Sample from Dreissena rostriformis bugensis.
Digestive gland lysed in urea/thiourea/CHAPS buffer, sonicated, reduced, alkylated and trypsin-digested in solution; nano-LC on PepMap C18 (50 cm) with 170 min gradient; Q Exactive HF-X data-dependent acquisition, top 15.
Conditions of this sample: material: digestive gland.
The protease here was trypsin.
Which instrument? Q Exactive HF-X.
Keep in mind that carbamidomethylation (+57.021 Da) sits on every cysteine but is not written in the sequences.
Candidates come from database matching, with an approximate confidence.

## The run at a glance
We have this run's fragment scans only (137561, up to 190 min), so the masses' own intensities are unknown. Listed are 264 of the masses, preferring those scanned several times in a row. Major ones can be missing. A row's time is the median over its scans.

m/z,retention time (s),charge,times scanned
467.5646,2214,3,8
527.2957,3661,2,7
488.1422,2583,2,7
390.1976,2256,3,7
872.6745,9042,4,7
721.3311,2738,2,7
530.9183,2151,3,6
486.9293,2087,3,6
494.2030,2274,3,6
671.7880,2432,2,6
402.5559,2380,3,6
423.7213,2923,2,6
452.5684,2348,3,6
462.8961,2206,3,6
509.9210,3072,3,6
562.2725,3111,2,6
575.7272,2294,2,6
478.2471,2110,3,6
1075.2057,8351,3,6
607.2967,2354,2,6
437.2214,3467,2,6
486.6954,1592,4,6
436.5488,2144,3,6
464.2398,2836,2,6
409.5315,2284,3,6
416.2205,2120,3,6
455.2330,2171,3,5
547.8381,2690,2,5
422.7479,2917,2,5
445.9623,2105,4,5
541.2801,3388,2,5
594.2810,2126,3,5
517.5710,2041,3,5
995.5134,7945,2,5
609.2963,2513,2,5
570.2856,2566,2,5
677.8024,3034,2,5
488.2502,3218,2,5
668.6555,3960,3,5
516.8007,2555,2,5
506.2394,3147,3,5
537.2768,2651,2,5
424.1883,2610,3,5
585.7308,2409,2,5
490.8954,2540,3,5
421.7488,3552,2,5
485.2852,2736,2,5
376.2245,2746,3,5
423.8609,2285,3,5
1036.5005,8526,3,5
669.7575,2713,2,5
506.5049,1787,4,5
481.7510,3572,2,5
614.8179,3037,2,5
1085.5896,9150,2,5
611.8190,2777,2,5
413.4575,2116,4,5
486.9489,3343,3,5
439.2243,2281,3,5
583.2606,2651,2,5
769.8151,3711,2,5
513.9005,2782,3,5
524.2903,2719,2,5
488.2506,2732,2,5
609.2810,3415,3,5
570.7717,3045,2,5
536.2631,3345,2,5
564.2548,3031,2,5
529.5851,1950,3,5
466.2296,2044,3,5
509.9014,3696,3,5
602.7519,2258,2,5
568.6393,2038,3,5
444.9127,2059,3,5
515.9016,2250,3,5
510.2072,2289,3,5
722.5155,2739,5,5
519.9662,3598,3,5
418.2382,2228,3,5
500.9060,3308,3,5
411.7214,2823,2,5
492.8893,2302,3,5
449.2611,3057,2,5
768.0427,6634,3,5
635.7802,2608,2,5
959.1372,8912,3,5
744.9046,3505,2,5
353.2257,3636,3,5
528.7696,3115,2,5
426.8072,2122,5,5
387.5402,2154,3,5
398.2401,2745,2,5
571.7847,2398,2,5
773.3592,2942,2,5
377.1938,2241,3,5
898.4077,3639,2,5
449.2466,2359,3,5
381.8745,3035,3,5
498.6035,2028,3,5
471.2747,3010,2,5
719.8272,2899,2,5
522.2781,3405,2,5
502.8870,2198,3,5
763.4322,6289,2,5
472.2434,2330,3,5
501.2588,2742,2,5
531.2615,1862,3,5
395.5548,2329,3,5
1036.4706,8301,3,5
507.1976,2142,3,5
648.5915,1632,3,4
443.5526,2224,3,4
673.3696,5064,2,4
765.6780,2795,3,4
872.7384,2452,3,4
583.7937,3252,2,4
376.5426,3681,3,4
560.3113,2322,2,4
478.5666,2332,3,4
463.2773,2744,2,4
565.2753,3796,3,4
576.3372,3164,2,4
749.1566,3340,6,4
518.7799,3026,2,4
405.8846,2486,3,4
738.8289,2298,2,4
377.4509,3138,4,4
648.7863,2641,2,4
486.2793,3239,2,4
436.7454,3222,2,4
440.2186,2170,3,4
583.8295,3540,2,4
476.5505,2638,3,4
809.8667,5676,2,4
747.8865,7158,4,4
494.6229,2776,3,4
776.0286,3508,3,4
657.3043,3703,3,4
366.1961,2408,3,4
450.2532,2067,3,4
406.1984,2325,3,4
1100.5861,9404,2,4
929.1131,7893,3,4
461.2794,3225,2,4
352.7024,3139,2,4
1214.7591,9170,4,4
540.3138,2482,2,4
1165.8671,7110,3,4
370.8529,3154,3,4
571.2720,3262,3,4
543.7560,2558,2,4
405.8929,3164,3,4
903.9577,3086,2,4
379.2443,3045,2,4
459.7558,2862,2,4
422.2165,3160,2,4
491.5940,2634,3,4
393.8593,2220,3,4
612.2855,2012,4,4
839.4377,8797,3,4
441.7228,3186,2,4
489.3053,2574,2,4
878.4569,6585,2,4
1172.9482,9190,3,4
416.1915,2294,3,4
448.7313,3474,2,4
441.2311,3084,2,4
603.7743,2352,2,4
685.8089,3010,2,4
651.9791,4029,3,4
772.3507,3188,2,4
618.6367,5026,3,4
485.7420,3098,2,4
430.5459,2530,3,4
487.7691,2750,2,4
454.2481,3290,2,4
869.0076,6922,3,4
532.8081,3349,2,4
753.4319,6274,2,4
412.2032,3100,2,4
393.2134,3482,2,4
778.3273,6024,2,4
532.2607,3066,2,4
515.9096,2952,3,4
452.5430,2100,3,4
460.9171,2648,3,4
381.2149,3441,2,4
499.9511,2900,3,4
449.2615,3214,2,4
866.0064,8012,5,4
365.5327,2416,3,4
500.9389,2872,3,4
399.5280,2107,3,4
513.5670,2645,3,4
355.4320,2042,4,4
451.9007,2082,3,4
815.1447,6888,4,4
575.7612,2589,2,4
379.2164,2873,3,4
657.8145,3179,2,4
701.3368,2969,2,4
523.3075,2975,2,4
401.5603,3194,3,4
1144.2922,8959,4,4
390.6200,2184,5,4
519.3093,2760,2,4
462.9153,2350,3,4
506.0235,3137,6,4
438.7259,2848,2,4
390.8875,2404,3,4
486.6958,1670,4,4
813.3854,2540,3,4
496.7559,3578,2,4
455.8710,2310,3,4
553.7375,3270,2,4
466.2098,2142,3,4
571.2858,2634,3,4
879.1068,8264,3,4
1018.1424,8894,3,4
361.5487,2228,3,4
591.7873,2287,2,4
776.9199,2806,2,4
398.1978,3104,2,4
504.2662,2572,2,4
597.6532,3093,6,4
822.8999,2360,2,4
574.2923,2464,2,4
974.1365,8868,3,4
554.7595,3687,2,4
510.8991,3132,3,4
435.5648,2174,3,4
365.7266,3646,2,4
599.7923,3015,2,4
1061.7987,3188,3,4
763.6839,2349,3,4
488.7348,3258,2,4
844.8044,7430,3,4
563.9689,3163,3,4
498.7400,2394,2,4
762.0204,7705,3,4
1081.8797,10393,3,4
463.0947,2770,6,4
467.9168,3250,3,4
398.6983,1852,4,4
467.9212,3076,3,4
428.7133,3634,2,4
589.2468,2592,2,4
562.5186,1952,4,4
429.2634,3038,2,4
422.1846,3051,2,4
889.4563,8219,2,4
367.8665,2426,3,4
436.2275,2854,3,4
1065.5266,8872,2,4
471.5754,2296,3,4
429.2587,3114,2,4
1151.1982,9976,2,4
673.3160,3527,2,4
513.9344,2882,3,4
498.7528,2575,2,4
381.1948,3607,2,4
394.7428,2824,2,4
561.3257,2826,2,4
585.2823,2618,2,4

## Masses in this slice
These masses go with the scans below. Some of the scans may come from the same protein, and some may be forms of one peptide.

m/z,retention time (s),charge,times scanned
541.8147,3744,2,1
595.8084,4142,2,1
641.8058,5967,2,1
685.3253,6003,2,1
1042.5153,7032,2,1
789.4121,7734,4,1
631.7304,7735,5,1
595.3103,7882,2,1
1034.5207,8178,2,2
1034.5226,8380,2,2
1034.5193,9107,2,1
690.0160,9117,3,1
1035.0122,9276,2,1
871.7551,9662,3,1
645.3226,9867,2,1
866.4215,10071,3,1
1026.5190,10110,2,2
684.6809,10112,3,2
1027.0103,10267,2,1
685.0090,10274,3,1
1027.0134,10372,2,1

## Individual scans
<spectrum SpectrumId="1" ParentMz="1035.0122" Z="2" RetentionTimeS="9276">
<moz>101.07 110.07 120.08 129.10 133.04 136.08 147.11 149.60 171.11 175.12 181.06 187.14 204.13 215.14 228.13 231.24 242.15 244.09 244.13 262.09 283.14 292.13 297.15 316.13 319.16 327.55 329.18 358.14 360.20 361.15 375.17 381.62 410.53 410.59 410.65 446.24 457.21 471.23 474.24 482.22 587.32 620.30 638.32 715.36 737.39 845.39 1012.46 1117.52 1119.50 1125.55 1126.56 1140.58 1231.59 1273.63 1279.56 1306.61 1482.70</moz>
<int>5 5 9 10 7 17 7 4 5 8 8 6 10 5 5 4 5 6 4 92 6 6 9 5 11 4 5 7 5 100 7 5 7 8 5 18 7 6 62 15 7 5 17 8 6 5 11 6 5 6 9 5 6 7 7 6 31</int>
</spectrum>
Fragment ions: 147.11 = y1 +K; 204.13 = y2 +G; 319.16 = y3 +N[Deamidated]; 482.22 = y4 +Y; 638.32 = y6 +GV; 737.39 = y7 +V; 1012.46 = y10 +GSM; 1125.55 = y11 +I; 1482.70 = y14 +PEM; 262.09 = b2 +NM[Oxidation]; 361.15 = b3 +V; 474.24 = b4 +I; 587.32 = b5 +I; 129.10 = y1-H2O; 297.15 = b3-CH4SO; 457.21 = b4-NH3; 446.24 = a4; 171.11 = int IG; 360.20 = int M[Oxidation]VI; 375.17 = int GSMV; 471.23 = int IPEM; 136.08 = imm. Y
ID: NM[Oxidation]VIIPEMIGSMVGVYN[Deamidated]GK
Match probability: 99%
From: 40S ribosomal protein S15 (DPMN_107047, A0A9D4QKN1, Dreissena polymorpha)

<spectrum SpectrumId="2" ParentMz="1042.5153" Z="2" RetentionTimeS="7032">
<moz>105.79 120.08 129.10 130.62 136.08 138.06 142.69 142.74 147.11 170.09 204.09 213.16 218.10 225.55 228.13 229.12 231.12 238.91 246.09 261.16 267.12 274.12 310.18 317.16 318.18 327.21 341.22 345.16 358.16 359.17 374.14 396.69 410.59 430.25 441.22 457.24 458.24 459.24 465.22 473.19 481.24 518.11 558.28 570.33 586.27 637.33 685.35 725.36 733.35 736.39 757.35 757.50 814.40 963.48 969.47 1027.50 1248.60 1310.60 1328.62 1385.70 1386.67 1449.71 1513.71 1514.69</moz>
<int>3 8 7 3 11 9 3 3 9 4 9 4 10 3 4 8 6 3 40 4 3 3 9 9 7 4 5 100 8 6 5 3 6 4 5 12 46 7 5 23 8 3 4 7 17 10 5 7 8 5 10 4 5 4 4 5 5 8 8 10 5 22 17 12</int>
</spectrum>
Fragment ions: 147.11 = y1 +K; 318.18 = y3 +NG; 481.24 = y4 +Y; 637.33 = y6 +GV; 1027.50 = y10; 1513.71 = y14; 757.35 = y14++; 246.09 = b2 +NM; 345.16 = b3 +V; 458.24 = b4 +I; 129.10 = y1-H2O; 1449.71 = y14-CH4SO; 725.36 = y14-CH4SO++; 441.22 = b4-NH3; 218.10 = a2; 317.16 = a3; 213.16 = int VI; 231.12 = int MV; 374.14 = int PEM[Oxidation]; 136.08 = imm. Y
ID: NMVIIPEM[Oxidation]IGSM[Oxidation]VGVYNGK
Match probability: 99%
From: 40S ribosomal protein S15 (DPMN_107047, A0A9D4QKN1, Dreissena polymorpha)

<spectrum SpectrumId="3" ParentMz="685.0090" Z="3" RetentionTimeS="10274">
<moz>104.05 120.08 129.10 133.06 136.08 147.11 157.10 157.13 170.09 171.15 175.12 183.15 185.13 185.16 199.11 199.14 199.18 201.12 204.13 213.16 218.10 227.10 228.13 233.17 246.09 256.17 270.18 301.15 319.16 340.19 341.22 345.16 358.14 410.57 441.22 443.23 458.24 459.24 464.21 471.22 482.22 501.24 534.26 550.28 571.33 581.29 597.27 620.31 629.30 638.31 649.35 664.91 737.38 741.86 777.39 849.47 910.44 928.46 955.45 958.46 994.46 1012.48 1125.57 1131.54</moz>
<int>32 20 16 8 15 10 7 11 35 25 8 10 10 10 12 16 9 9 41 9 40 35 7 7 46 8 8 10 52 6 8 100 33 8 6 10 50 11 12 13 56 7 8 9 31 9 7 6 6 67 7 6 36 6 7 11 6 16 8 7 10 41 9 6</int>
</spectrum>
Relative to scan 1, the neutral mass is about 16.00 Da lighter. Shared peaks include scan 1's y1, y2, y3, y4, y6, y7, y10 and y11. Moved by the same mass: that scan's b4 to 458.24, b5 to 571.33.
Fragment ions: 147.11 = y1 +K; 204.13 = y2 +G; 319.16 = y3 +N[Deamidated]; 482.22 = y4 +Y; 581.29 = y5 +V; 638.31 = y6 +G; 737.38 = y7 +V; 955.45 = y9 +SM; 1012.48 = y10 +G; 1125.57 = y11 +I; 741.86 = y14++ +PEM; 246.09 = b2 +NM; 345.16 = b3 +V; 458.24 = b4 +I; 571.33 = b5 +I; 928.46 = b8 +PEM; 129.10 = y1-H2O; 301.15 = y3-H2O; 464.21 = y4-H2O; 994.46 = y10-H2O; 441.22 = b4-NH3; 218.10 = a2; 157.10 = int VG; 185.16 = int VI-CO; 199.11 = int PE-CO; 213.16 = int VI; 227.10 = int PE; 256.17 = int VGV; 358.14 = int PEM; 471.22 = int IPEM; 104.05 = imm. M; 136.08 = imm. Y
ID: NMVIIPEMIGSMVGVYN[Deamidated]GK
Match probability: 99%
From: 40S ribosomal protein S15 (DPMN_107047, A0A9D4QKN1, Dreissena polymorpha)

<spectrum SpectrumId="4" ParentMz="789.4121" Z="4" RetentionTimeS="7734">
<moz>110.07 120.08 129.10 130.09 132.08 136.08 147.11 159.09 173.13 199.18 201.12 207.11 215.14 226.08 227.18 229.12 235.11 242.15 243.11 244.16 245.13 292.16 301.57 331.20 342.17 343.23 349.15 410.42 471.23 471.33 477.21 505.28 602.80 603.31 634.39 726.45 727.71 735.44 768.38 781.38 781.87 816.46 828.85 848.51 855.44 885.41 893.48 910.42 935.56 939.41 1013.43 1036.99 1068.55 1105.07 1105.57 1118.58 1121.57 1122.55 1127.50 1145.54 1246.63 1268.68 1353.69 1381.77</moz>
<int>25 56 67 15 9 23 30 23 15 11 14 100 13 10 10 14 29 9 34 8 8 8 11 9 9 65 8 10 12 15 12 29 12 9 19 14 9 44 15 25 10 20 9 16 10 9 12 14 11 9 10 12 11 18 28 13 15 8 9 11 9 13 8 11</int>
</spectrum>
Fragment ions: 147.11 = y1 +K; 343.23 = y3 +PV; 471.33 = y4 +K; 634.39 = y5 +Y; 735.44 = y6 +T; 848.51 = y7 +I; 935.56 = y8 +S; 1268.68 = y11 +GEF; 1381.77 = y12 +L; 1105.07 = y19++; 893.48 = y23+++; 235.11 = b2 +SF; 349.15 = b3 +N; 477.21 = b4 +Q; 1036.99 = b18++; 129.10 = y1-H2O; 130.09 = y1-NH3; 1145.54 = b20-NH3++; 207.11 = a2; 173.13 = int SI-CO; 201.12 = int SI; 215.14 = int IT; 229.12 = int VE; 243.11 = int NQ; 292.16 = int YK; 342.17 = int NQV; 471.23 = int PEMI; 110.07 = imm. H; 120.08 = imm. F; 136.08 = imm. Y; 1105.57 = y19++ isotope
ID: SFNQVEIKPEMIGHYLGEFSITYKPVK
Match probability: 99%
From: 40S ribosomal protein S15 (DPMN_107047, A0A9D4QKN1, Dreissena polymorpha)

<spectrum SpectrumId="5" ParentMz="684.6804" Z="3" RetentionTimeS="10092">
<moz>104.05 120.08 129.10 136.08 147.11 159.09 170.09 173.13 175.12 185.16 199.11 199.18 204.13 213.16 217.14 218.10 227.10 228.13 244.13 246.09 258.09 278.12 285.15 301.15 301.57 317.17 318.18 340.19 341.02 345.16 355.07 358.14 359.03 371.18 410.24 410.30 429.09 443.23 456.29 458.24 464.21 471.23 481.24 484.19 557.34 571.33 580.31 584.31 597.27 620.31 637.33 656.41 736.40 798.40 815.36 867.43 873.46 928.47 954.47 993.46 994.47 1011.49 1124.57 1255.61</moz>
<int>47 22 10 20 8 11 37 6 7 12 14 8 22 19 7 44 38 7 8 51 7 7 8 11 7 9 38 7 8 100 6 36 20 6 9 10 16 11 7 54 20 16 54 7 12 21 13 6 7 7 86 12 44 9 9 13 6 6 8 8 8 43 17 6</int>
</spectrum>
Relative to scan 3, the neutral mass is about 0.99 Da lighter. The peaks in common include scan 3's b2, b3, b4, b5, b8, y1 and y2. Shifted by that mass: that scan's y3 to 318.18, y4 to 481.24, y5 to 580.31, y6 to 637.33, y7 to 736.40.
Fragment ions: 147.11 = y1 +K; 204.13 = y2 +G; 318.18 = y3 +N; 481.24 = y4 +Y; 580.31 = y5 +V; 637.33 = y6 +G; 736.40 = y7 +V; 867.43 = y8 +M; 954.47 = y9 +S; 1011.49 = y10 +G; 1124.57 = y11 +I; 1255.61 = y12 +M; 246.09 = b2 +NM; 345.16 = b3 +V; 458.24 = b4 +I; 571.33 = b5 +I; 928.47 = b8 +PEM; 129.10 = y1-H2O; 301.15 = y3-NH3; 464.21 = y4-NH3; 620.31 = y6-NH3; 993.46 = y10-H2O; 994.47 = y10-NH3; 218.10 = a2; 317.17 = a3; 185.16 = int VI-CO; 199.11 = int PE-CO; 213.16 = int VI; 227.10 = int PE; 278.12 = int YN; 340.19 = int IPE; 358.14 = int PEM; 471.23 = int IPEM; 104.05 = imm. M; 136.08 = imm. Y
ID: NMVIIPEMIGSMVGVYNGK
Match probability: 99%
From: 40S ribosomal protein S15 (DPMN_107047, A0A9D4QKN1, Dreissena polymorpha)

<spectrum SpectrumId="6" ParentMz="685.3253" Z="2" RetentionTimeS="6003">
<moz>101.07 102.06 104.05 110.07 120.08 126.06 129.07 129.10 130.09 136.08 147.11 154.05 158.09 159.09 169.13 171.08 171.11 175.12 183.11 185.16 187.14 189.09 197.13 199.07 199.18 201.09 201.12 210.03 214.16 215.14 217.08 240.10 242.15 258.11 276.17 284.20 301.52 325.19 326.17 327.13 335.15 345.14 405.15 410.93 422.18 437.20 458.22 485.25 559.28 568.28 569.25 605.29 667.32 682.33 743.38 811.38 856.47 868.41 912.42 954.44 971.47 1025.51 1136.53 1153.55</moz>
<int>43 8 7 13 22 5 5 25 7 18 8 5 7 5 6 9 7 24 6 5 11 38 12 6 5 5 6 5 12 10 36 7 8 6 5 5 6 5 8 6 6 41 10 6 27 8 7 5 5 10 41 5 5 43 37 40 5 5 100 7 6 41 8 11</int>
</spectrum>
Fragment ions: 175.12 = y1 +R; 335.15 = y2 +C; 422.18 = y3 +S; 569.25 = y4 +F; 682.33 = y5 +L; 811.38 = y6 +E; 912.42 = y7 +T; 1025.51 = y8 +L; 217.08 = b2 +SE; 345.14 = b3 +Q; 458.22 = b4 +L; 559.28 = b5 +T; 158.09 = y1-NH3; 405.15 = y3-NH3; 1136.53 = y9-NH3; 568.28 = y9-H2O++; 199.07 = b2-H2O; 327.13 = b3-H2O; 189.09 = a2; 187.14 = int LT-CO; 197.13 = int LT-H2O; 214.16 = int QL-CO; 215.14 = int LT; 240.10 = int EQ-H2O; 242.15 = int QL; 258.11 = int EQ; 101.07 = imm. Q; 102.06 = imm. E; 120.08 = imm. F
ID: SEQLTELFSCR
Match probability: 99%
From: 40S ribosomal protein S15 (DPMN_107047, A0A9D4QKN1, Dreissena polymorpha)

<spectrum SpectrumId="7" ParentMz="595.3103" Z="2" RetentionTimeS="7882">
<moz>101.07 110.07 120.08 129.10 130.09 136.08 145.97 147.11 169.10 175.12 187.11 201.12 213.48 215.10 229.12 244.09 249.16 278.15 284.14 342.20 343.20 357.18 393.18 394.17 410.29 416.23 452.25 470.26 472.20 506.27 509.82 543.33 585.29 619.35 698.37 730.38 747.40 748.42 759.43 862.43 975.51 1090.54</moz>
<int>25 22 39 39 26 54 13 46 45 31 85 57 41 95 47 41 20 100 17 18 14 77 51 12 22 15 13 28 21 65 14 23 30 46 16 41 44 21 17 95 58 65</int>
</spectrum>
Fragment ions: 147.11 = y1 +K; 278.15 = y2 +M; 393.18 = y3 +D; 506.27 = y4 +L; 619.35 = y5 +L; 747.40 = y6 +Q; 862.43 = y7 +D; 975.51 = y8 +L; 1090.54 = y9 +D; 215.10 = b2 +VD; 129.10 = y1-H2O; 130.09 = y1-NH3; 730.38 = y6-NH3; 187.11 = a2; 201.12 = int DL-CO; 229.12 = int DL; 244.09 = int DQ; 342.20 = int LLD; 357.18 = int LDQ; 470.26 = int LDQL; 472.20 = int DLDQ; 101.07 = imm. Q
ID: VDLDQLLDMK
Match probability: 99%
From: 40S ribosomal protein S15 (DPMN_107047, A0A9D4QKN1, Dreissena polymorpha)

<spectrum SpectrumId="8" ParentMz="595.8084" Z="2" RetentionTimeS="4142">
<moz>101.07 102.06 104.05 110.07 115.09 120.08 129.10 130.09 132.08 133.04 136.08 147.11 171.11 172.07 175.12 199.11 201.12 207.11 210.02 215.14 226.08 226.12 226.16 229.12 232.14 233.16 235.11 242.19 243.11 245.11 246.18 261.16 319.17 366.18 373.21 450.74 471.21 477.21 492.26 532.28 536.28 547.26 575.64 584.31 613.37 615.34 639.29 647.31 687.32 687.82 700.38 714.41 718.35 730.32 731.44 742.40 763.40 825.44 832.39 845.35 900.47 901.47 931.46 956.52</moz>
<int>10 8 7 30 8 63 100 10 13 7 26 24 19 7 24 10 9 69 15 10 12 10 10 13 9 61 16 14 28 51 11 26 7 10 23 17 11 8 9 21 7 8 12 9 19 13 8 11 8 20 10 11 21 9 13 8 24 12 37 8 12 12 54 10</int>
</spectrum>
Fragment ions: 245.11 = y2 +PE; 373.21 = y3 +K; 615.34 = y5 +EI; 714.41 = y6 +V; 956.52 = y8 +NQ; 235.11 = b2 +SF; 477.21 = b4 +NQ; 825.44 = y7-NH3; 687.32 = b6-H2O; 207.11 = a2; 101.07 = imm. Q; 102.06 = imm. E; 120.08 = imm. F
ID: SFNQVEIKPE
Match probability: 98%
From: 40S ribosomal protein S15 (DPMN_107047, A0A9D4QKN1, Dreissena polymorpha)

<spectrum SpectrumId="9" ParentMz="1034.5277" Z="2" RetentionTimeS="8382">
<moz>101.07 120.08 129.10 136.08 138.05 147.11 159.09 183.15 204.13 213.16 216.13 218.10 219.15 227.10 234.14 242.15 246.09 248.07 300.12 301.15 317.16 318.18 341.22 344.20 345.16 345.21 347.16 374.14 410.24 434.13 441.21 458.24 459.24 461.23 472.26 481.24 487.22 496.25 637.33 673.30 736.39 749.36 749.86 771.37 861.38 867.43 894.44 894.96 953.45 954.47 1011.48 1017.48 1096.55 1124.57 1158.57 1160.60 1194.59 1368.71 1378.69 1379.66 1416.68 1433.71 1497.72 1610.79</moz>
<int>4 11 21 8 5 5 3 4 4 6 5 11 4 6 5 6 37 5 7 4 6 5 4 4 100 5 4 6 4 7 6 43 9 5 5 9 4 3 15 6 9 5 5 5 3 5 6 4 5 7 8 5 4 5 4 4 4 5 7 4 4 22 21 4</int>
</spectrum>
Compared with scan 2, the neutral mass is about 15.98 Da lighter. Shared peaks include scan 2's b2, b3, b4, y1, y3, y4 and y6. Shifted by that mass, divided by the ion's charge: scan 2's y14 to 1497.72, y14++ to 749.36.
Fragment ions: 147.11 = y1 +K; 204.13 = y2 +G; 318.18 = y3 +N; 481.24 = y4 +Y; 637.33 = y6 +GV; 736.39 = y7 +V; 867.43 = y8 +M; 954.47 = y9 +S; 1011.48 = y10 +G; 1124.57 = y11 +I; 1497.72 = y14 +PEM[Oxidation]; 749.36 = y14++; 1610.79 = y15 +I; 246.09 = b2 +NM; 345.16 = b3 +V; 458.24 = b4 +I; 129.10 = y1-H2O; 301.15 = y3-NH3; 1433.71 = y14-CH4SO; 441.21 = b4-NH3; 1096.55 = b10-H2O; 218.10 = a2; 317.16 = a3; 213.16 = int VI; 227.10 = int PE; 344.20 = int MVI; 374.14 = int PEM[Oxidation]; 487.22 = int IPEM[Oxidation]; 136.08 = imm. Y; 749.86 = y14++ isotope
ID: NMVIIPEM[Oxidation]IGSMVGVYNGK
Match probability: 90%
From: 40S ribosomal protein S15 (DPMN_107047, A0A9D4QKN1, Dreissena polymorpha)

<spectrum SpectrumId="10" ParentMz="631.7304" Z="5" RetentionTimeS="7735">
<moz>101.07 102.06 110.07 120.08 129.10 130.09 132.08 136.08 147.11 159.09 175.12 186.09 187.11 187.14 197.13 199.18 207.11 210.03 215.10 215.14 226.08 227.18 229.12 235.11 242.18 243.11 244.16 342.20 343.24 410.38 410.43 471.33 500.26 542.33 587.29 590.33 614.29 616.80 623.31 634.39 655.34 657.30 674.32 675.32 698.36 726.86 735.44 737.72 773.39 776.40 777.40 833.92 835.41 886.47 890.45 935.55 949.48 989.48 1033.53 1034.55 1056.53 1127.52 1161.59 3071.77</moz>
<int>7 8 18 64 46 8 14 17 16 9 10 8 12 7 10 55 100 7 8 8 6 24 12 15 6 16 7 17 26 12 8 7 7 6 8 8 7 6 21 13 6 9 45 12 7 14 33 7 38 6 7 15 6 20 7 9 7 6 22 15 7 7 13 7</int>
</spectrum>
The same neutral mass as scan 4, at another charge and at about the same time. The peaks in common include scan 4's b2, y1, y3, y4, y5, y6 and y8.
Fragment ions: 147.11 = y1 +K; 343.24 = y3 +PV; 471.33 = y4 +K; 634.39 = y5 +Y; 735.44 = y6 +T; 935.55 = y8 +SI; 1056.53 = y18++; 235.11 = b2 +SF; 129.10 = y1-H2O; 130.09 = y1-NH3; 207.11 = a2; 342.20 = int VEI; 101.07 = imm. Q; 102.06 = imm. E; 110.07 = imm. H; 120.08 = imm. F; 136.08 = imm. Y
ID: SFNQVEIKPEMIGHYLGEFSITYKPVK
Match probability: 90%
From: 40S ribosomal protein S15 (DPMN_107047, A0A9D4QKN1, Dreissena polymorpha)

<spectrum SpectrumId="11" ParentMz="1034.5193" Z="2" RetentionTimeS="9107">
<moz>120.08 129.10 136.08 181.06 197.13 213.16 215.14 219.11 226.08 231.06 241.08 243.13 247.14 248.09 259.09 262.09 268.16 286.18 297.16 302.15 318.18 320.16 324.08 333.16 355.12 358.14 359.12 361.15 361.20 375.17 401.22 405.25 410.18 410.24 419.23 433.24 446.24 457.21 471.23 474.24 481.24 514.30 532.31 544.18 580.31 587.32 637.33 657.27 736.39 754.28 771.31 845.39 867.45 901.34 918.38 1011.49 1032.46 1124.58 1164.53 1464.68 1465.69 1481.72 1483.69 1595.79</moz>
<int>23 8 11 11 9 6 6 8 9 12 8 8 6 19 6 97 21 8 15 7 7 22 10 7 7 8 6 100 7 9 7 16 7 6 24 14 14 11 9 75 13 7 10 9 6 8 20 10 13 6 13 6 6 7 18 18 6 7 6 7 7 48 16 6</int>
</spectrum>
The same precursor as scan 9, but 12 min later. A modification may sit on another residue here, which would move the fragments between the two sites. The peaks in common include scan 9's y3, y4, y6, y7, y10 and y11.
Fragment ions: 318.18 = y3 +NGK; 481.24 = y4 +Y; 580.31 = y5 +V; 637.33 = y6 +G; 736.39 = y7 +V; 867.45 = y8 +M; 1011.49 = y10 +GS; 1124.58 = y11 +I; 1481.72 = y14 +PEM; 262.09 = b2 +NM[Oxidation]; 361.15 = b3 +V; 474.24 = b4 +I; 587.32 = b5 +I; 129.10 = y1-H2O; 1464.68 = y14-NH3; 297.16 = b3-CH4SO; 410.24 = b4-CH4SO; 457.21 = b4-NH3; 333.16 = a3; 446.24 = a4; 213.16 = int VI; 302.15 = int MIG; 320.16 = int GVY; 358.14 = int PEM; 375.17 = int GSMV; 419.23 = int VGVY; 471.23 = int IPEM; 136.08 = imm. Y; 1465.69 = y14-NH3 isotope
ID: NM[Oxidation]VIIPEMIGSMVGVYNGK
Match probability: 99%
From: 40S ribosomal protein S15 (DPMN_107047, A0A9D4QKN1, Dreissena polymorpha)

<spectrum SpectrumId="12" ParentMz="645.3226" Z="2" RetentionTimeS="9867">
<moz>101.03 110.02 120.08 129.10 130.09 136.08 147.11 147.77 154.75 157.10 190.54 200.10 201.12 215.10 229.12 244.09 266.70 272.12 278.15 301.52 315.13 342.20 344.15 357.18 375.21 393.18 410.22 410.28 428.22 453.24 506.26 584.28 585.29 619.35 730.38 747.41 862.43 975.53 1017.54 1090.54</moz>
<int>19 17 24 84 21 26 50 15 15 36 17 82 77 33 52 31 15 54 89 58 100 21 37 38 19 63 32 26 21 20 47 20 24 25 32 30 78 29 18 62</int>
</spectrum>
Compared with scan 7, this peptide measures about 100.02 Da heavier. Shared peaks include scan 7's y1, y2, y3, y4, y5, y6, y7 and y9. Shifted by that mass: scan 7's b2 to 315.13 (b3 here).
Fragment ions: 147.11 = y1 +K; 278.15 = y2 +M; 393.18 = y3 +D; 506.26 = y4 +L; 619.35 = y5 +L; 747.41 = y6 +Q; 862.43 = y7 +D; 1090.54 = y9 +DL; 101.03 = b1 +[Carbamyl]-G; 200.10 = b2 +V; 315.13 = b3 +D; 428.22 = b4 +L; 129.10 = y1-H2O; 130.09 = y1-NH3; 730.38 = y6-NH3; 201.12 = int DL-CO; 215.10 = int VD; 229.12 = int DL; 244.09 = int DQ; 342.20 = int LLD; 344.15 = int DLD; 357.18 = int LDQ
ID: [Carbamyl]-GVDLDQLLDMK
Match probability: 85%
From: 40S ribosomal protein S15 (DPMN_107047, A0A9D4QKN1, Dreissena polymorpha)

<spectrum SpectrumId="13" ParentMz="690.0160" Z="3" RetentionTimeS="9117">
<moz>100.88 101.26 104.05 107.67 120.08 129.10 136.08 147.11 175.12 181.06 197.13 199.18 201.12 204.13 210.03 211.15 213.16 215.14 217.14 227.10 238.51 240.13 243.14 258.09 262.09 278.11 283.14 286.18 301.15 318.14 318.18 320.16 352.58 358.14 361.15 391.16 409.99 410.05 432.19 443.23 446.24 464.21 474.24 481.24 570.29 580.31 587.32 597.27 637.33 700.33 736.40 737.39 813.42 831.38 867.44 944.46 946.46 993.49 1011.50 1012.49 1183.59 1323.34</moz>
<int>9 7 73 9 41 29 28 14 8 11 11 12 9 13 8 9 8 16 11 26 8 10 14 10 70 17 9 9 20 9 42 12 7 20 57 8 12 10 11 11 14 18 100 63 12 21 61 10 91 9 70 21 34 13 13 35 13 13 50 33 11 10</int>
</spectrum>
Same neutral mass as scan 11, at another charge and at about the same time. Shared peaks include scan 11's b5, y3, y4, y5, y6, y7, y8 and y10.
Fragment ions: 147.11 = y1 +K; 204.13 = y2 +G; 318.18 = y3 +N; 481.24 = y4 +Y; 580.31 = y5 +V; 637.33 = y6 +G; 736.40 = y7 +V; 867.44 = y8 +M; 1011.50 = y10 +GS; 262.09 = b2 +NM[Oxidation]; 361.15 = b3 +V; 474.24 = b4 +I; 587.32 = b5 +I; 813.42 = b7 +PE; 944.46 = b8 +M; 129.10 = y1-H2O; 301.15 = y3-NH3; 464.21 = y4-NH3; 993.49 = y10-H2O; 570.29 = b5-NH3; 1183.59 = b11-H2O; 446.24 = a4; 213.16 = int VI; 227.10 = int PE; 278.11 = int YN; 320.16 = int GVY; 358.14 = int PEM; 104.05 = imm. M; 136.08 = imm. Y
ID: NM[Oxidation]VIIPEMIGSMVGVYNGK
Match probability: 99%
From: 40S ribosomal protein S15 (DPMN_107047, A0A9D4QKN1, Dreissena polymorpha)

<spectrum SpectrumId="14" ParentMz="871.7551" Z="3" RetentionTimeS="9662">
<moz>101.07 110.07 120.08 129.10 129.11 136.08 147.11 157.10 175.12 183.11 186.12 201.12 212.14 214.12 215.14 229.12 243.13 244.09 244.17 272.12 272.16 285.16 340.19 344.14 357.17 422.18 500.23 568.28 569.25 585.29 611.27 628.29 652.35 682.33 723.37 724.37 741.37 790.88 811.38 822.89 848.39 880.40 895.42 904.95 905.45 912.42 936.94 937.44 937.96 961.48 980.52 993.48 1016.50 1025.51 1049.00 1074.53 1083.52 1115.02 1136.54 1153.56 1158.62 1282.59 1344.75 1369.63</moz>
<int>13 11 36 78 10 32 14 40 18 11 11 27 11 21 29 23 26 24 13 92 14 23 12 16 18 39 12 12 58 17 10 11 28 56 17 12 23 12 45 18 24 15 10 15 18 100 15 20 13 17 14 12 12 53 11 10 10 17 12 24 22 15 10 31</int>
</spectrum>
Relative to scan 6, the neutral mass is about 1243.61 Da heavier. The peaks in common include scan 6's y1, y3, y4, y5, y6, y7 and y8.
Fragment ions: 175.12 = y1 +R; 422.18 = y3 +SC; 569.25 = y4 +F; 682.33 = y5 +L; 811.38 = y6 +E; 912.42 = y7 +T; 1025.51 = y8 +L; 1153.56 = y9 +Q; 1282.59 = y10 +E; 1369.63 = y11 +S; 822.89 = y13++ +M[Oxidation]K; 880.40 = y14++ +D; 936.94 = y15++ +L; 993.48 = y16++ +L; 1115.02 = y18++ +DQ; 157.10 = b2 +GV; 272.12 = b3 +D; 500.23 = b5 +LD; 628.29 = b6 +Q; 741.37 = b7 +L; 1136.54 = y9-NH3; 568.28 = y9-H2O++; 790.88 = y13-CH4SO++; 1049.00 = y17-NH3++; 611.27 = b6-NH3; 723.37 = b7-H2O; 129.10 = a2; 201.12 = int DL-CO; 215.14 = int LT; 229.12 = int DL; 243.13 = int EL; 244.09 = int DQ; 344.14 = int DLD; 357.17 = int LDQ; 101.07 = imm. Q; 120.08 = imm. F; 129.11 = imm. R; 937.44 = y15++ isotope
ID: GVDLDQLLDM[Oxidation]KSEQLTELFSCR
Match probability: 99%
From: 40S ribosomal protein S15 (DPMN_107047, A0A9D4QKN1, Dreissena polymorpha)

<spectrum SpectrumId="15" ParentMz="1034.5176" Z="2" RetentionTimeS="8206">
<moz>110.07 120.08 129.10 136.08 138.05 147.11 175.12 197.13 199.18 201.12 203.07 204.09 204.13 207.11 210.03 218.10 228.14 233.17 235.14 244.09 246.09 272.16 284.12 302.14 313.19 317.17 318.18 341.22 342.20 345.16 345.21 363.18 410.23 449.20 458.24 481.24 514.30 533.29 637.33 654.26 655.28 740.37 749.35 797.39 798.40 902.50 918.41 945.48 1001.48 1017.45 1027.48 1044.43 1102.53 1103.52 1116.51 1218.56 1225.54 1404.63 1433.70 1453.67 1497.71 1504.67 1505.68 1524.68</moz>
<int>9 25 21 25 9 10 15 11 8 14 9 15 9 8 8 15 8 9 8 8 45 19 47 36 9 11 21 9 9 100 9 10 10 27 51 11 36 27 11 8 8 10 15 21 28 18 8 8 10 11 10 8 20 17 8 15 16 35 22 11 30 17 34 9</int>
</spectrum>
Same precursor as scan 11, but 15 min earlier. A modification may sit on another residue here, which would move the fragments between the two sites. The peaks in common include that scan's y3, y4 and y6.
Fragment ions: 147.11 = y1 +K; 204.13 = y2 +G; 318.18 = y3 +N; 481.24 = y4 +Y; 637.33 = y6 +GV; 1027.48 = y10; 1497.71 = y14; 749.35 = y14++; 246.09 = b2 +NM; 345.16 = b3 +V; 458.24 = b4 +I; 129.10 = y1-H2O; 797.39 = y15-NH3++; 218.10 = a2; 317.17 = a3; 136.08 = imm. Y
ID: NMVIIPEMIGSM[Oxidation]VGVYNGK
Match probability: 80%
Also possible: NMVIIPEM[Oxidation]IGSMVGVYNGK (confidence 20%)
The site of the modification is ambiguous.
From: 40S ribosomal protein S15 (DPMN_107047, A0A9D4QKN1, Dreissena polymorpha)

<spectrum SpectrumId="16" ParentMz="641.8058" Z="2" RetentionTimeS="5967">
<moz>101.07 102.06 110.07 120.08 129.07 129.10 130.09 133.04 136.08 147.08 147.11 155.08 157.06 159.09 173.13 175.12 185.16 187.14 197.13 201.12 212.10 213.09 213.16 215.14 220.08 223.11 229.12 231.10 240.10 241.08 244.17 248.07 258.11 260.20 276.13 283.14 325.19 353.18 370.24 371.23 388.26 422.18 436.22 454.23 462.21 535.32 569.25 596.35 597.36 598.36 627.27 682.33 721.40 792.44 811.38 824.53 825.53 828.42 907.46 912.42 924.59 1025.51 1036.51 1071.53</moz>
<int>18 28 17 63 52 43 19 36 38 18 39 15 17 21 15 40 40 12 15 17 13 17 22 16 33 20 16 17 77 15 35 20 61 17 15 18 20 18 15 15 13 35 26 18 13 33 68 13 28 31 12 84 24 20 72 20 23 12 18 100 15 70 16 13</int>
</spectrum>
Against scan 6, this peptide measures about 87.04 Da lighter. Shared peaks include that scan's y1, y3, y4, y5, y6, y7 and y8. Shifted by that mass: that scan's b3 to 258.11 (b2 here).
Fragment ions: 175.12 = y1 +R; 422.18 = y3 +SC; 569.25 = y4 +F; 682.33 = y5 +L; 811.38 = y6 +E; 912.42 = y7 +T; 1025.51 = y8 +L; 258.11 = b2 +EQ; 240.10 = b2-H2O; 241.08 = b2-NH3; 353.18 = b3-H2O; 454.23 = b4-H2O; 102.06 = a1; 187.14 = int LT-CO; 197.13 = int LT-H2O; 213.09 = int TE-H2O; 215.14 = int LT; 220.08 = int SC-CO; 231.10 = int TE; 248.07 = int SC; 101.07 = imm. Q; 120.08 = imm. F; 133.04 = imm. C(cam)
ID: EQLTELFSCR
Match probability: 99%
From: 40S ribosomal protein S15 (DPMN_107047, A0A9D4QKN1, Dreissena polymorpha)

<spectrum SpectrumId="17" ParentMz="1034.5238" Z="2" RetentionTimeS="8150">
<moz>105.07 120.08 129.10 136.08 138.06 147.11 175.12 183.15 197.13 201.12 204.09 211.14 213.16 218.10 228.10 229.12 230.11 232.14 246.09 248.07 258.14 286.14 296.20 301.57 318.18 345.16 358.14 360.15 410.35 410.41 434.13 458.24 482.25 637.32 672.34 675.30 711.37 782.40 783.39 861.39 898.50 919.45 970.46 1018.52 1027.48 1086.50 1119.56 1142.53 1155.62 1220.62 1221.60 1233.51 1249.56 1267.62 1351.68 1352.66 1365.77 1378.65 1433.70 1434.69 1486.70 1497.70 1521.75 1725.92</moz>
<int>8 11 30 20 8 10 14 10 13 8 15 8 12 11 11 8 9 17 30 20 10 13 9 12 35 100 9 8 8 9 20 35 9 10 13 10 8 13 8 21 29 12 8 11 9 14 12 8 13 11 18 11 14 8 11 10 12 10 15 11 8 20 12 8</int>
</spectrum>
The same neutral mass as scan 13, in a different charge state, but 16 min earlier. A modification may sit on another residue here, which would move the fragments between the two sites. The peaks in common include scan 13's y1, y3 and y6.
Fragment ions: 147.11 = y1 +K; 318.18 = y3 +NG; 637.32 = y6 +GVY; 970.46 = y9 +SM[Oxidation]V; 1027.48 = y10 +G; 1497.70 = y14; 246.09 = b2 +NM; 345.16 = b3 +V; 458.24 = b4 +I; 129.10 = y1-H2O; 1433.70 = y14-CH4SO; 218.10 = a2; 258.14 = int IGS; 358.14 = int PEM; 136.08 = imm. Y
ID: NMVIIPEMIGSM[Oxidation]VGVYNGK
Match probability: 90%
From: 40S ribosomal protein S15 (DPMN_107047, A0A9D4QKN1, Dreissena polymorpha)

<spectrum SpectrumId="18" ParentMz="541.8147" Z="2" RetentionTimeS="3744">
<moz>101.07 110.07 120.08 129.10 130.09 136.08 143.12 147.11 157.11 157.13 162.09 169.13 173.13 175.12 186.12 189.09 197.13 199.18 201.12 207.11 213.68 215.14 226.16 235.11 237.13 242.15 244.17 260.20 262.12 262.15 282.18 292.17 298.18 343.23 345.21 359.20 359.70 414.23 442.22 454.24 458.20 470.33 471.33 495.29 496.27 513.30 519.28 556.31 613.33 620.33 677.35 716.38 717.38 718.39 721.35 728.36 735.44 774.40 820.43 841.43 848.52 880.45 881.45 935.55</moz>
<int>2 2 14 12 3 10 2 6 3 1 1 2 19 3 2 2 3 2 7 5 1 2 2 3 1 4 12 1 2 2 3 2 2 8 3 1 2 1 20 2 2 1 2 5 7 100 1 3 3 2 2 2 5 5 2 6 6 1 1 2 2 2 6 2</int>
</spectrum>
Compared with scan 10, this peptide measures about 2072.00 Da lighter. Recurring here: that scan's y1, y3, y4, y6 and y8.
Fragment ions: 147.11 = y1 +K; 343.23 = y3 +PV; 471.33 = y4 +K; 735.44 = y6 +TY; 848.52 = y7 +I; 935.55 = y8 +S; 235.11 = b2 +FS; 129.10 = y1-H2O; 130.09 = y1-NH3; 820.43 = b7-NH3; 207.11 = a2; 120.08 = imm. F; 136.08 = imm. Y
ID: FSITYKPVK
Match probability: 90%
From: 40S ribosomal protein S15 (DPMN_107047, A0A9D4QKN1, Dreissena polymorpha)

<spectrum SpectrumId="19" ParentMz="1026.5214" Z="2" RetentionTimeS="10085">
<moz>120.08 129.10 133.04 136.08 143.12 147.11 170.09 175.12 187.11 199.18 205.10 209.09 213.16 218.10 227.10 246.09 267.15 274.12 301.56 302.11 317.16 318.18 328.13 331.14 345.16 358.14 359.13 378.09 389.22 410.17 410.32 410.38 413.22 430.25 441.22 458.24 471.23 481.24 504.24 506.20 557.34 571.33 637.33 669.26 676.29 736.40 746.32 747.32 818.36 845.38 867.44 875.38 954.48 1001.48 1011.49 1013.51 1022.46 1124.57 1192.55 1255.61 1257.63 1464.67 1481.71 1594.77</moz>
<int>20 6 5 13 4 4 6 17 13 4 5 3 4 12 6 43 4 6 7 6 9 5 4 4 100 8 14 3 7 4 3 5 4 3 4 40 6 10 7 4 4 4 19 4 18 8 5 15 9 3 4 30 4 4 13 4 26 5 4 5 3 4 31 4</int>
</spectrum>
The same neutral mass as scan 5, at another charge and at about the same time. Shared peaks include scan 5's y4, y6, y7, y8, y9, y10, y11 and y12.
Fragment ions: 147.11 = y1 +K; 318.18 = y3 +NG; 481.24 = y4 +Y; 637.33 = y6 +GV; 736.40 = y7 +V; 867.44 = y8 +M; 954.48 = y9 +S; 1011.49 = y10 +G; 1124.57 = y11 +I; 1255.61 = y12 +M; 1481.71 = y14 +PE; 1594.77 = y15 +I; 246.09 = b2 +NM; 345.16 = b3 +V; 458.24 = b4 +I; 571.33 = b5 +I; 129.10 = y1-H2O; 187.11 = y2-NH3; 1464.67 = y14-NH3; 328.13 = b3-NH3; 441.22 = b4-NH3; 218.10 = a2; 317.16 = a3; 430.25 = a4; 209.09 = int PE-H2O; 213.16 = int VI; 227.10 = int PE; 358.14 = int PEM; 471.23 = int IPEM; 136.08 = imm. Y
ID: NMVIIPEMIGSMVGVYNGK
Match probability: 99%
From: 40S ribosomal protein S15 (DPMN_107047, A0A9D4QKN1, Dreissena polymorpha)

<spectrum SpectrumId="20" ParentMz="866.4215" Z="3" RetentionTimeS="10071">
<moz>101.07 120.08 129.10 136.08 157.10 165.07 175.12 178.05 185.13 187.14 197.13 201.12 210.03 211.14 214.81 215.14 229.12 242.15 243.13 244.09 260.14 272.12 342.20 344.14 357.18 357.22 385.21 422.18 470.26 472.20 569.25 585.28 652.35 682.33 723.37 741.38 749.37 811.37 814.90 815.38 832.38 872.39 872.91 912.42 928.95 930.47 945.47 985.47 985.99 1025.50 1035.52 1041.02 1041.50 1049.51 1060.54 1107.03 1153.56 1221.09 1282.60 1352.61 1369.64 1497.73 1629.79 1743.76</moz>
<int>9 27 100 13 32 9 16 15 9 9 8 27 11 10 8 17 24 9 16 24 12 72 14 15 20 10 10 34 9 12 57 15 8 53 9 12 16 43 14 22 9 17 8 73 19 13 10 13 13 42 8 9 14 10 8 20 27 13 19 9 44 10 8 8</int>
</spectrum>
Against scan 14, this peptide measures about 16.00 Da lighter. Shared peaks include scan 14's y4, y5, y6, y7, y8, y9, y10 and y11. Shifted by that mass, divided by the ion's charge: scan 14's y13++ to 814.90, y14++ to 872.39, y15++ to 928.95, y16++ to 985.47, y18++ to 1107.03.
Fragment ions: 175.12 = y1 +R; 422.18 = y3 +SC; 569.25 = y4 +F; 682.33 = y5 +L; 811.37 = y6 +E; 912.42 = y7 +T; 1025.50 = y8 +L; 1153.56 = y9 +Q; 1282.60 = y10 +E; 1369.64 = y11 +S; 1497.73 = y12 +K; 749.37 = y12++; 814.90 = y13++ +M; 872.39 = y14++ +D; 928.95 = y15++ +L; 985.47 = y16++ +L; 1049.51 = y17++ +Q; 1107.03 = y18++ +D; 1221.09 = y20++ +DL; 157.10 = b2 +GV; 272.12 = b3 +D; 385.21 = b4 +L; 1352.61 = y11-NH3; 723.37 = b7-H2O; 129.10 = a2; 187.14 = int LT-CO; 197.13 = int LT-H2O; 215.14 = int LT; 229.12 = int DL; 242.15 = int QL; 243.13 = int EL; 244.09 = int DQ; 260.14 = int MK; 342.20 = int LLD; 344.14 = int DLD; 357.18 = int LDQ; 470.26 = int LDQL; 472.20 = int DLDQ; 101.07 = imm. Q; 120.08 = imm. F
ID: GVDLDQLLDMKSEQLTELFSCR
Match probability: 99%
From: 40S ribosomal protein S15 (DPMN_107047, A0A9D4QKN1, Dreissena polymorpha)

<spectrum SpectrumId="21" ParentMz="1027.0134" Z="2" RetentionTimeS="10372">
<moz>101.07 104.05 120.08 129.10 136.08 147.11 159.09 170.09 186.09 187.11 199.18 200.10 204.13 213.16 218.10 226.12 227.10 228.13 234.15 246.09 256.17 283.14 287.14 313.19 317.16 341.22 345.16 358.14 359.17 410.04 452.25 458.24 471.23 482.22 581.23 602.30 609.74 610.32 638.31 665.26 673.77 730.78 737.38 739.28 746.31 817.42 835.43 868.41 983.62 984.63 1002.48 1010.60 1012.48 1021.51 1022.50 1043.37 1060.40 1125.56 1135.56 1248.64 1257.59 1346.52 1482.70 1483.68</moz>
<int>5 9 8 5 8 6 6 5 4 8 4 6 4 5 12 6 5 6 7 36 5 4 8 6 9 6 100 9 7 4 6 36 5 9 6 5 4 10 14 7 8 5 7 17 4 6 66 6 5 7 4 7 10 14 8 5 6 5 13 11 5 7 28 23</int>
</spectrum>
Same neutral mass as scan 3, in a different charge state, but 2 min later. The peaks in common include scan 3's b4, y1, y2, y4, y6, y7, y10 and y11.
Fragment ions: 147.11 = y1 +K; 204.13 = y2 +G; 482.22 = y4 +YN[Deamidated]; 638.31 = y6 +GV; 737.38 = y7 +V; 868.41 = y8 +M; 1012.48 = y10 +GS; 1125.56 = y11 +I; 1482.70 = y14 +PEM; 246.09 = b2 +NM; 345.16 = b3 +V; 458.24 = b4 +I; 129.10 = y1-H2O; 187.11 = y2-NH3; 218.10 = a2; 317.16 = a3; 213.16 = int VI; 227.10 = int PE; 256.17 = int VGV; 358.14 = int PEM; 471.23 = int IPEM; 104.05 = imm. M; 136.08 = imm. Y
ID: NMVIIPEMIGSMVGVYN[Deamidated]GK
Match probability: 95%
From: 40S ribosomal protein S15 (DPMN_107047, A0A9D4QKN1, Dreissena polymorpha)

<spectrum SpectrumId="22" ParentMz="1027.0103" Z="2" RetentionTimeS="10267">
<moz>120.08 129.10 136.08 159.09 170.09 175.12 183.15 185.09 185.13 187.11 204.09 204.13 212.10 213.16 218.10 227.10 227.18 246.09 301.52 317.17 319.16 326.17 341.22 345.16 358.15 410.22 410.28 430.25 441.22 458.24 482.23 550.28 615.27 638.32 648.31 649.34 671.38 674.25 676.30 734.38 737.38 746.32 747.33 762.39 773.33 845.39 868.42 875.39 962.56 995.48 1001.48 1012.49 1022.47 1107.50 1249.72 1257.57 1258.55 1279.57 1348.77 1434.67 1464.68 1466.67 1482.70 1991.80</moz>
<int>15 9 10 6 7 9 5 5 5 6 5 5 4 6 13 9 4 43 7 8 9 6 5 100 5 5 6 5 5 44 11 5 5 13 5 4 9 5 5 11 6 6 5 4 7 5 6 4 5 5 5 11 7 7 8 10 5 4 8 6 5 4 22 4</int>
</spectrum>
The same neutral mass as scan 3, at another charge and at about the same time. Shared peaks include that scan's b2, b3, b4, y2, y3, y4, y6 and y7.
Fragment ions: 204.13 = y2 +GK; 319.16 = y3 +N[Deamidated]; 482.23 = y4 +Y; 638.32 = y6 +GV; 737.38 = y7 +V; 868.42 = y8 +M; 1482.70 = y14; 246.09 = b2 +NM; 345.16 = b3 +V; 458.24 = b4 +I; 129.10 = y1-H2O; 187.11 = y2-NH3; 1464.68 = y14-H2O; 441.22 = b4-NH3; 218.10 = a2; 317.17 = a3; 430.25 = a4; 213.16 = int VI; 227.10 = int PE; 227.18 = int II; 358.15 = int PEM; 136.08 = imm. Y
ID: NMVIIPEMIGSMVGVYN[Deamidated]GK
Match probability: 98%
From: 40S ribosomal protein S15 (DPMN_107047, A0A9D4QKN1, Dreissena polymorpha)

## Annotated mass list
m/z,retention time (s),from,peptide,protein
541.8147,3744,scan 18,FSITYKPVK,40S ribosomal protein S15 (A0A9D4QKN1)
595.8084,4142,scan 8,SFNQVEIKPE,40S ribosomal protein S15 (A0A9D4QKN1)
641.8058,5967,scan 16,EQLTELFSCR,40S ribosomal protein S15 (A0A9D4QKN1)
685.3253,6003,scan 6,SEQLTELFSCR,40S ribosomal protein S15 (A0A9D4QKN1)
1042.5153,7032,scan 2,NMVIIPEM[Oxidation]IGSM[Oxidation]VGVYNGK,40S ribosomal protein S15 (A0A9D4QKN1)
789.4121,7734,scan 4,SFNQVEIKPEMIGHYLGEFSITYKPVK,40S ribosomal protein S15 (A0A9D4QKN1)
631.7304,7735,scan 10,SFNQVEIKPEMIGHYLGEFSITYKPVK,40S ribosomal protein S15 (A0A9D4QKN1)
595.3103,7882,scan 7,VDLDQLLDMK,40S ribosomal protein S15 (A0A9D4QKN1)
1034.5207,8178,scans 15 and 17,NMVIIPEMIGSM[Oxidation]VGVYNGK,40S ribosomal protein S15 (A0A9D4QKN1)
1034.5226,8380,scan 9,NMVIIPEM[Oxidation]IGSMVGVYNGK,40S ribosomal protein S15 (A0A9D4QKN1)
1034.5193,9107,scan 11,NM[Oxidation]VIIPEMIGSMVGVYNGK,40S ribosomal protein S15 (A0A9D4QKN1)
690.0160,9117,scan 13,NM[Oxidation]VIIPEMIGSMVGVYNGK,40S ribosomal protein S15 (A0A9D4QKN1)
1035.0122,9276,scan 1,NM[Oxidation]VIIPEMIGSMVGVYN[Deamidated]GK,40S ribosomal protein S15 (A0A9D4QKN1)
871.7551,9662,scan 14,GVDLDQLLDM[Oxidation]KSEQLTELFSCR,40S ribosomal protein S15 (A0A9D4QKN1)
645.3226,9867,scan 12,[Carbamyl]-GVDLDQLLDMK,40S ribosomal protein S15 (A0A9D4QKN1)
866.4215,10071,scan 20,GVDLDQLLDMKSEQLTELFSCR,40S ribosomal protein S15 (A0A9D4QKN1)
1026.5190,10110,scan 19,NMVIIPEMIGSMVGVYNGK,40S ribosomal protein S15 (A0A9D4QKN1)
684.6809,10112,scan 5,NMVIIPEMIGSMVGVYNGK,40S ribosomal protein S15 (A0A9D4QKN1)
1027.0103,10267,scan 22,NMVIIPEMIGSMVGVYN[Deamidated]GK,40S ribosomal protein S15 (A0A9D4QKN1)
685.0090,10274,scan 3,NMVIIPEMIGSMVGVYN[Deamidated]GK,40S ribosomal protein S15 (A0A9D4QKN1)
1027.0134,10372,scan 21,NMVIIPEMIGSMVGVYN[Deamidated]GK,40S ribosomal protein S15 (A0A9D4QKN1)

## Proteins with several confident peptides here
- Scans 1, 2, 3, 4, 5, 6, 7, 8, 9, 10, 11, 12, 13, 14, 15, 16, 17, 18, 19, 20, 21 and 22: 9 peptides of 40S ribosomal protein S15 (DPMN_107047, A0A9D4QKN1, Dreissena polymorpha). These scans cover residues 19-40 and 82-127 of its 145 residues.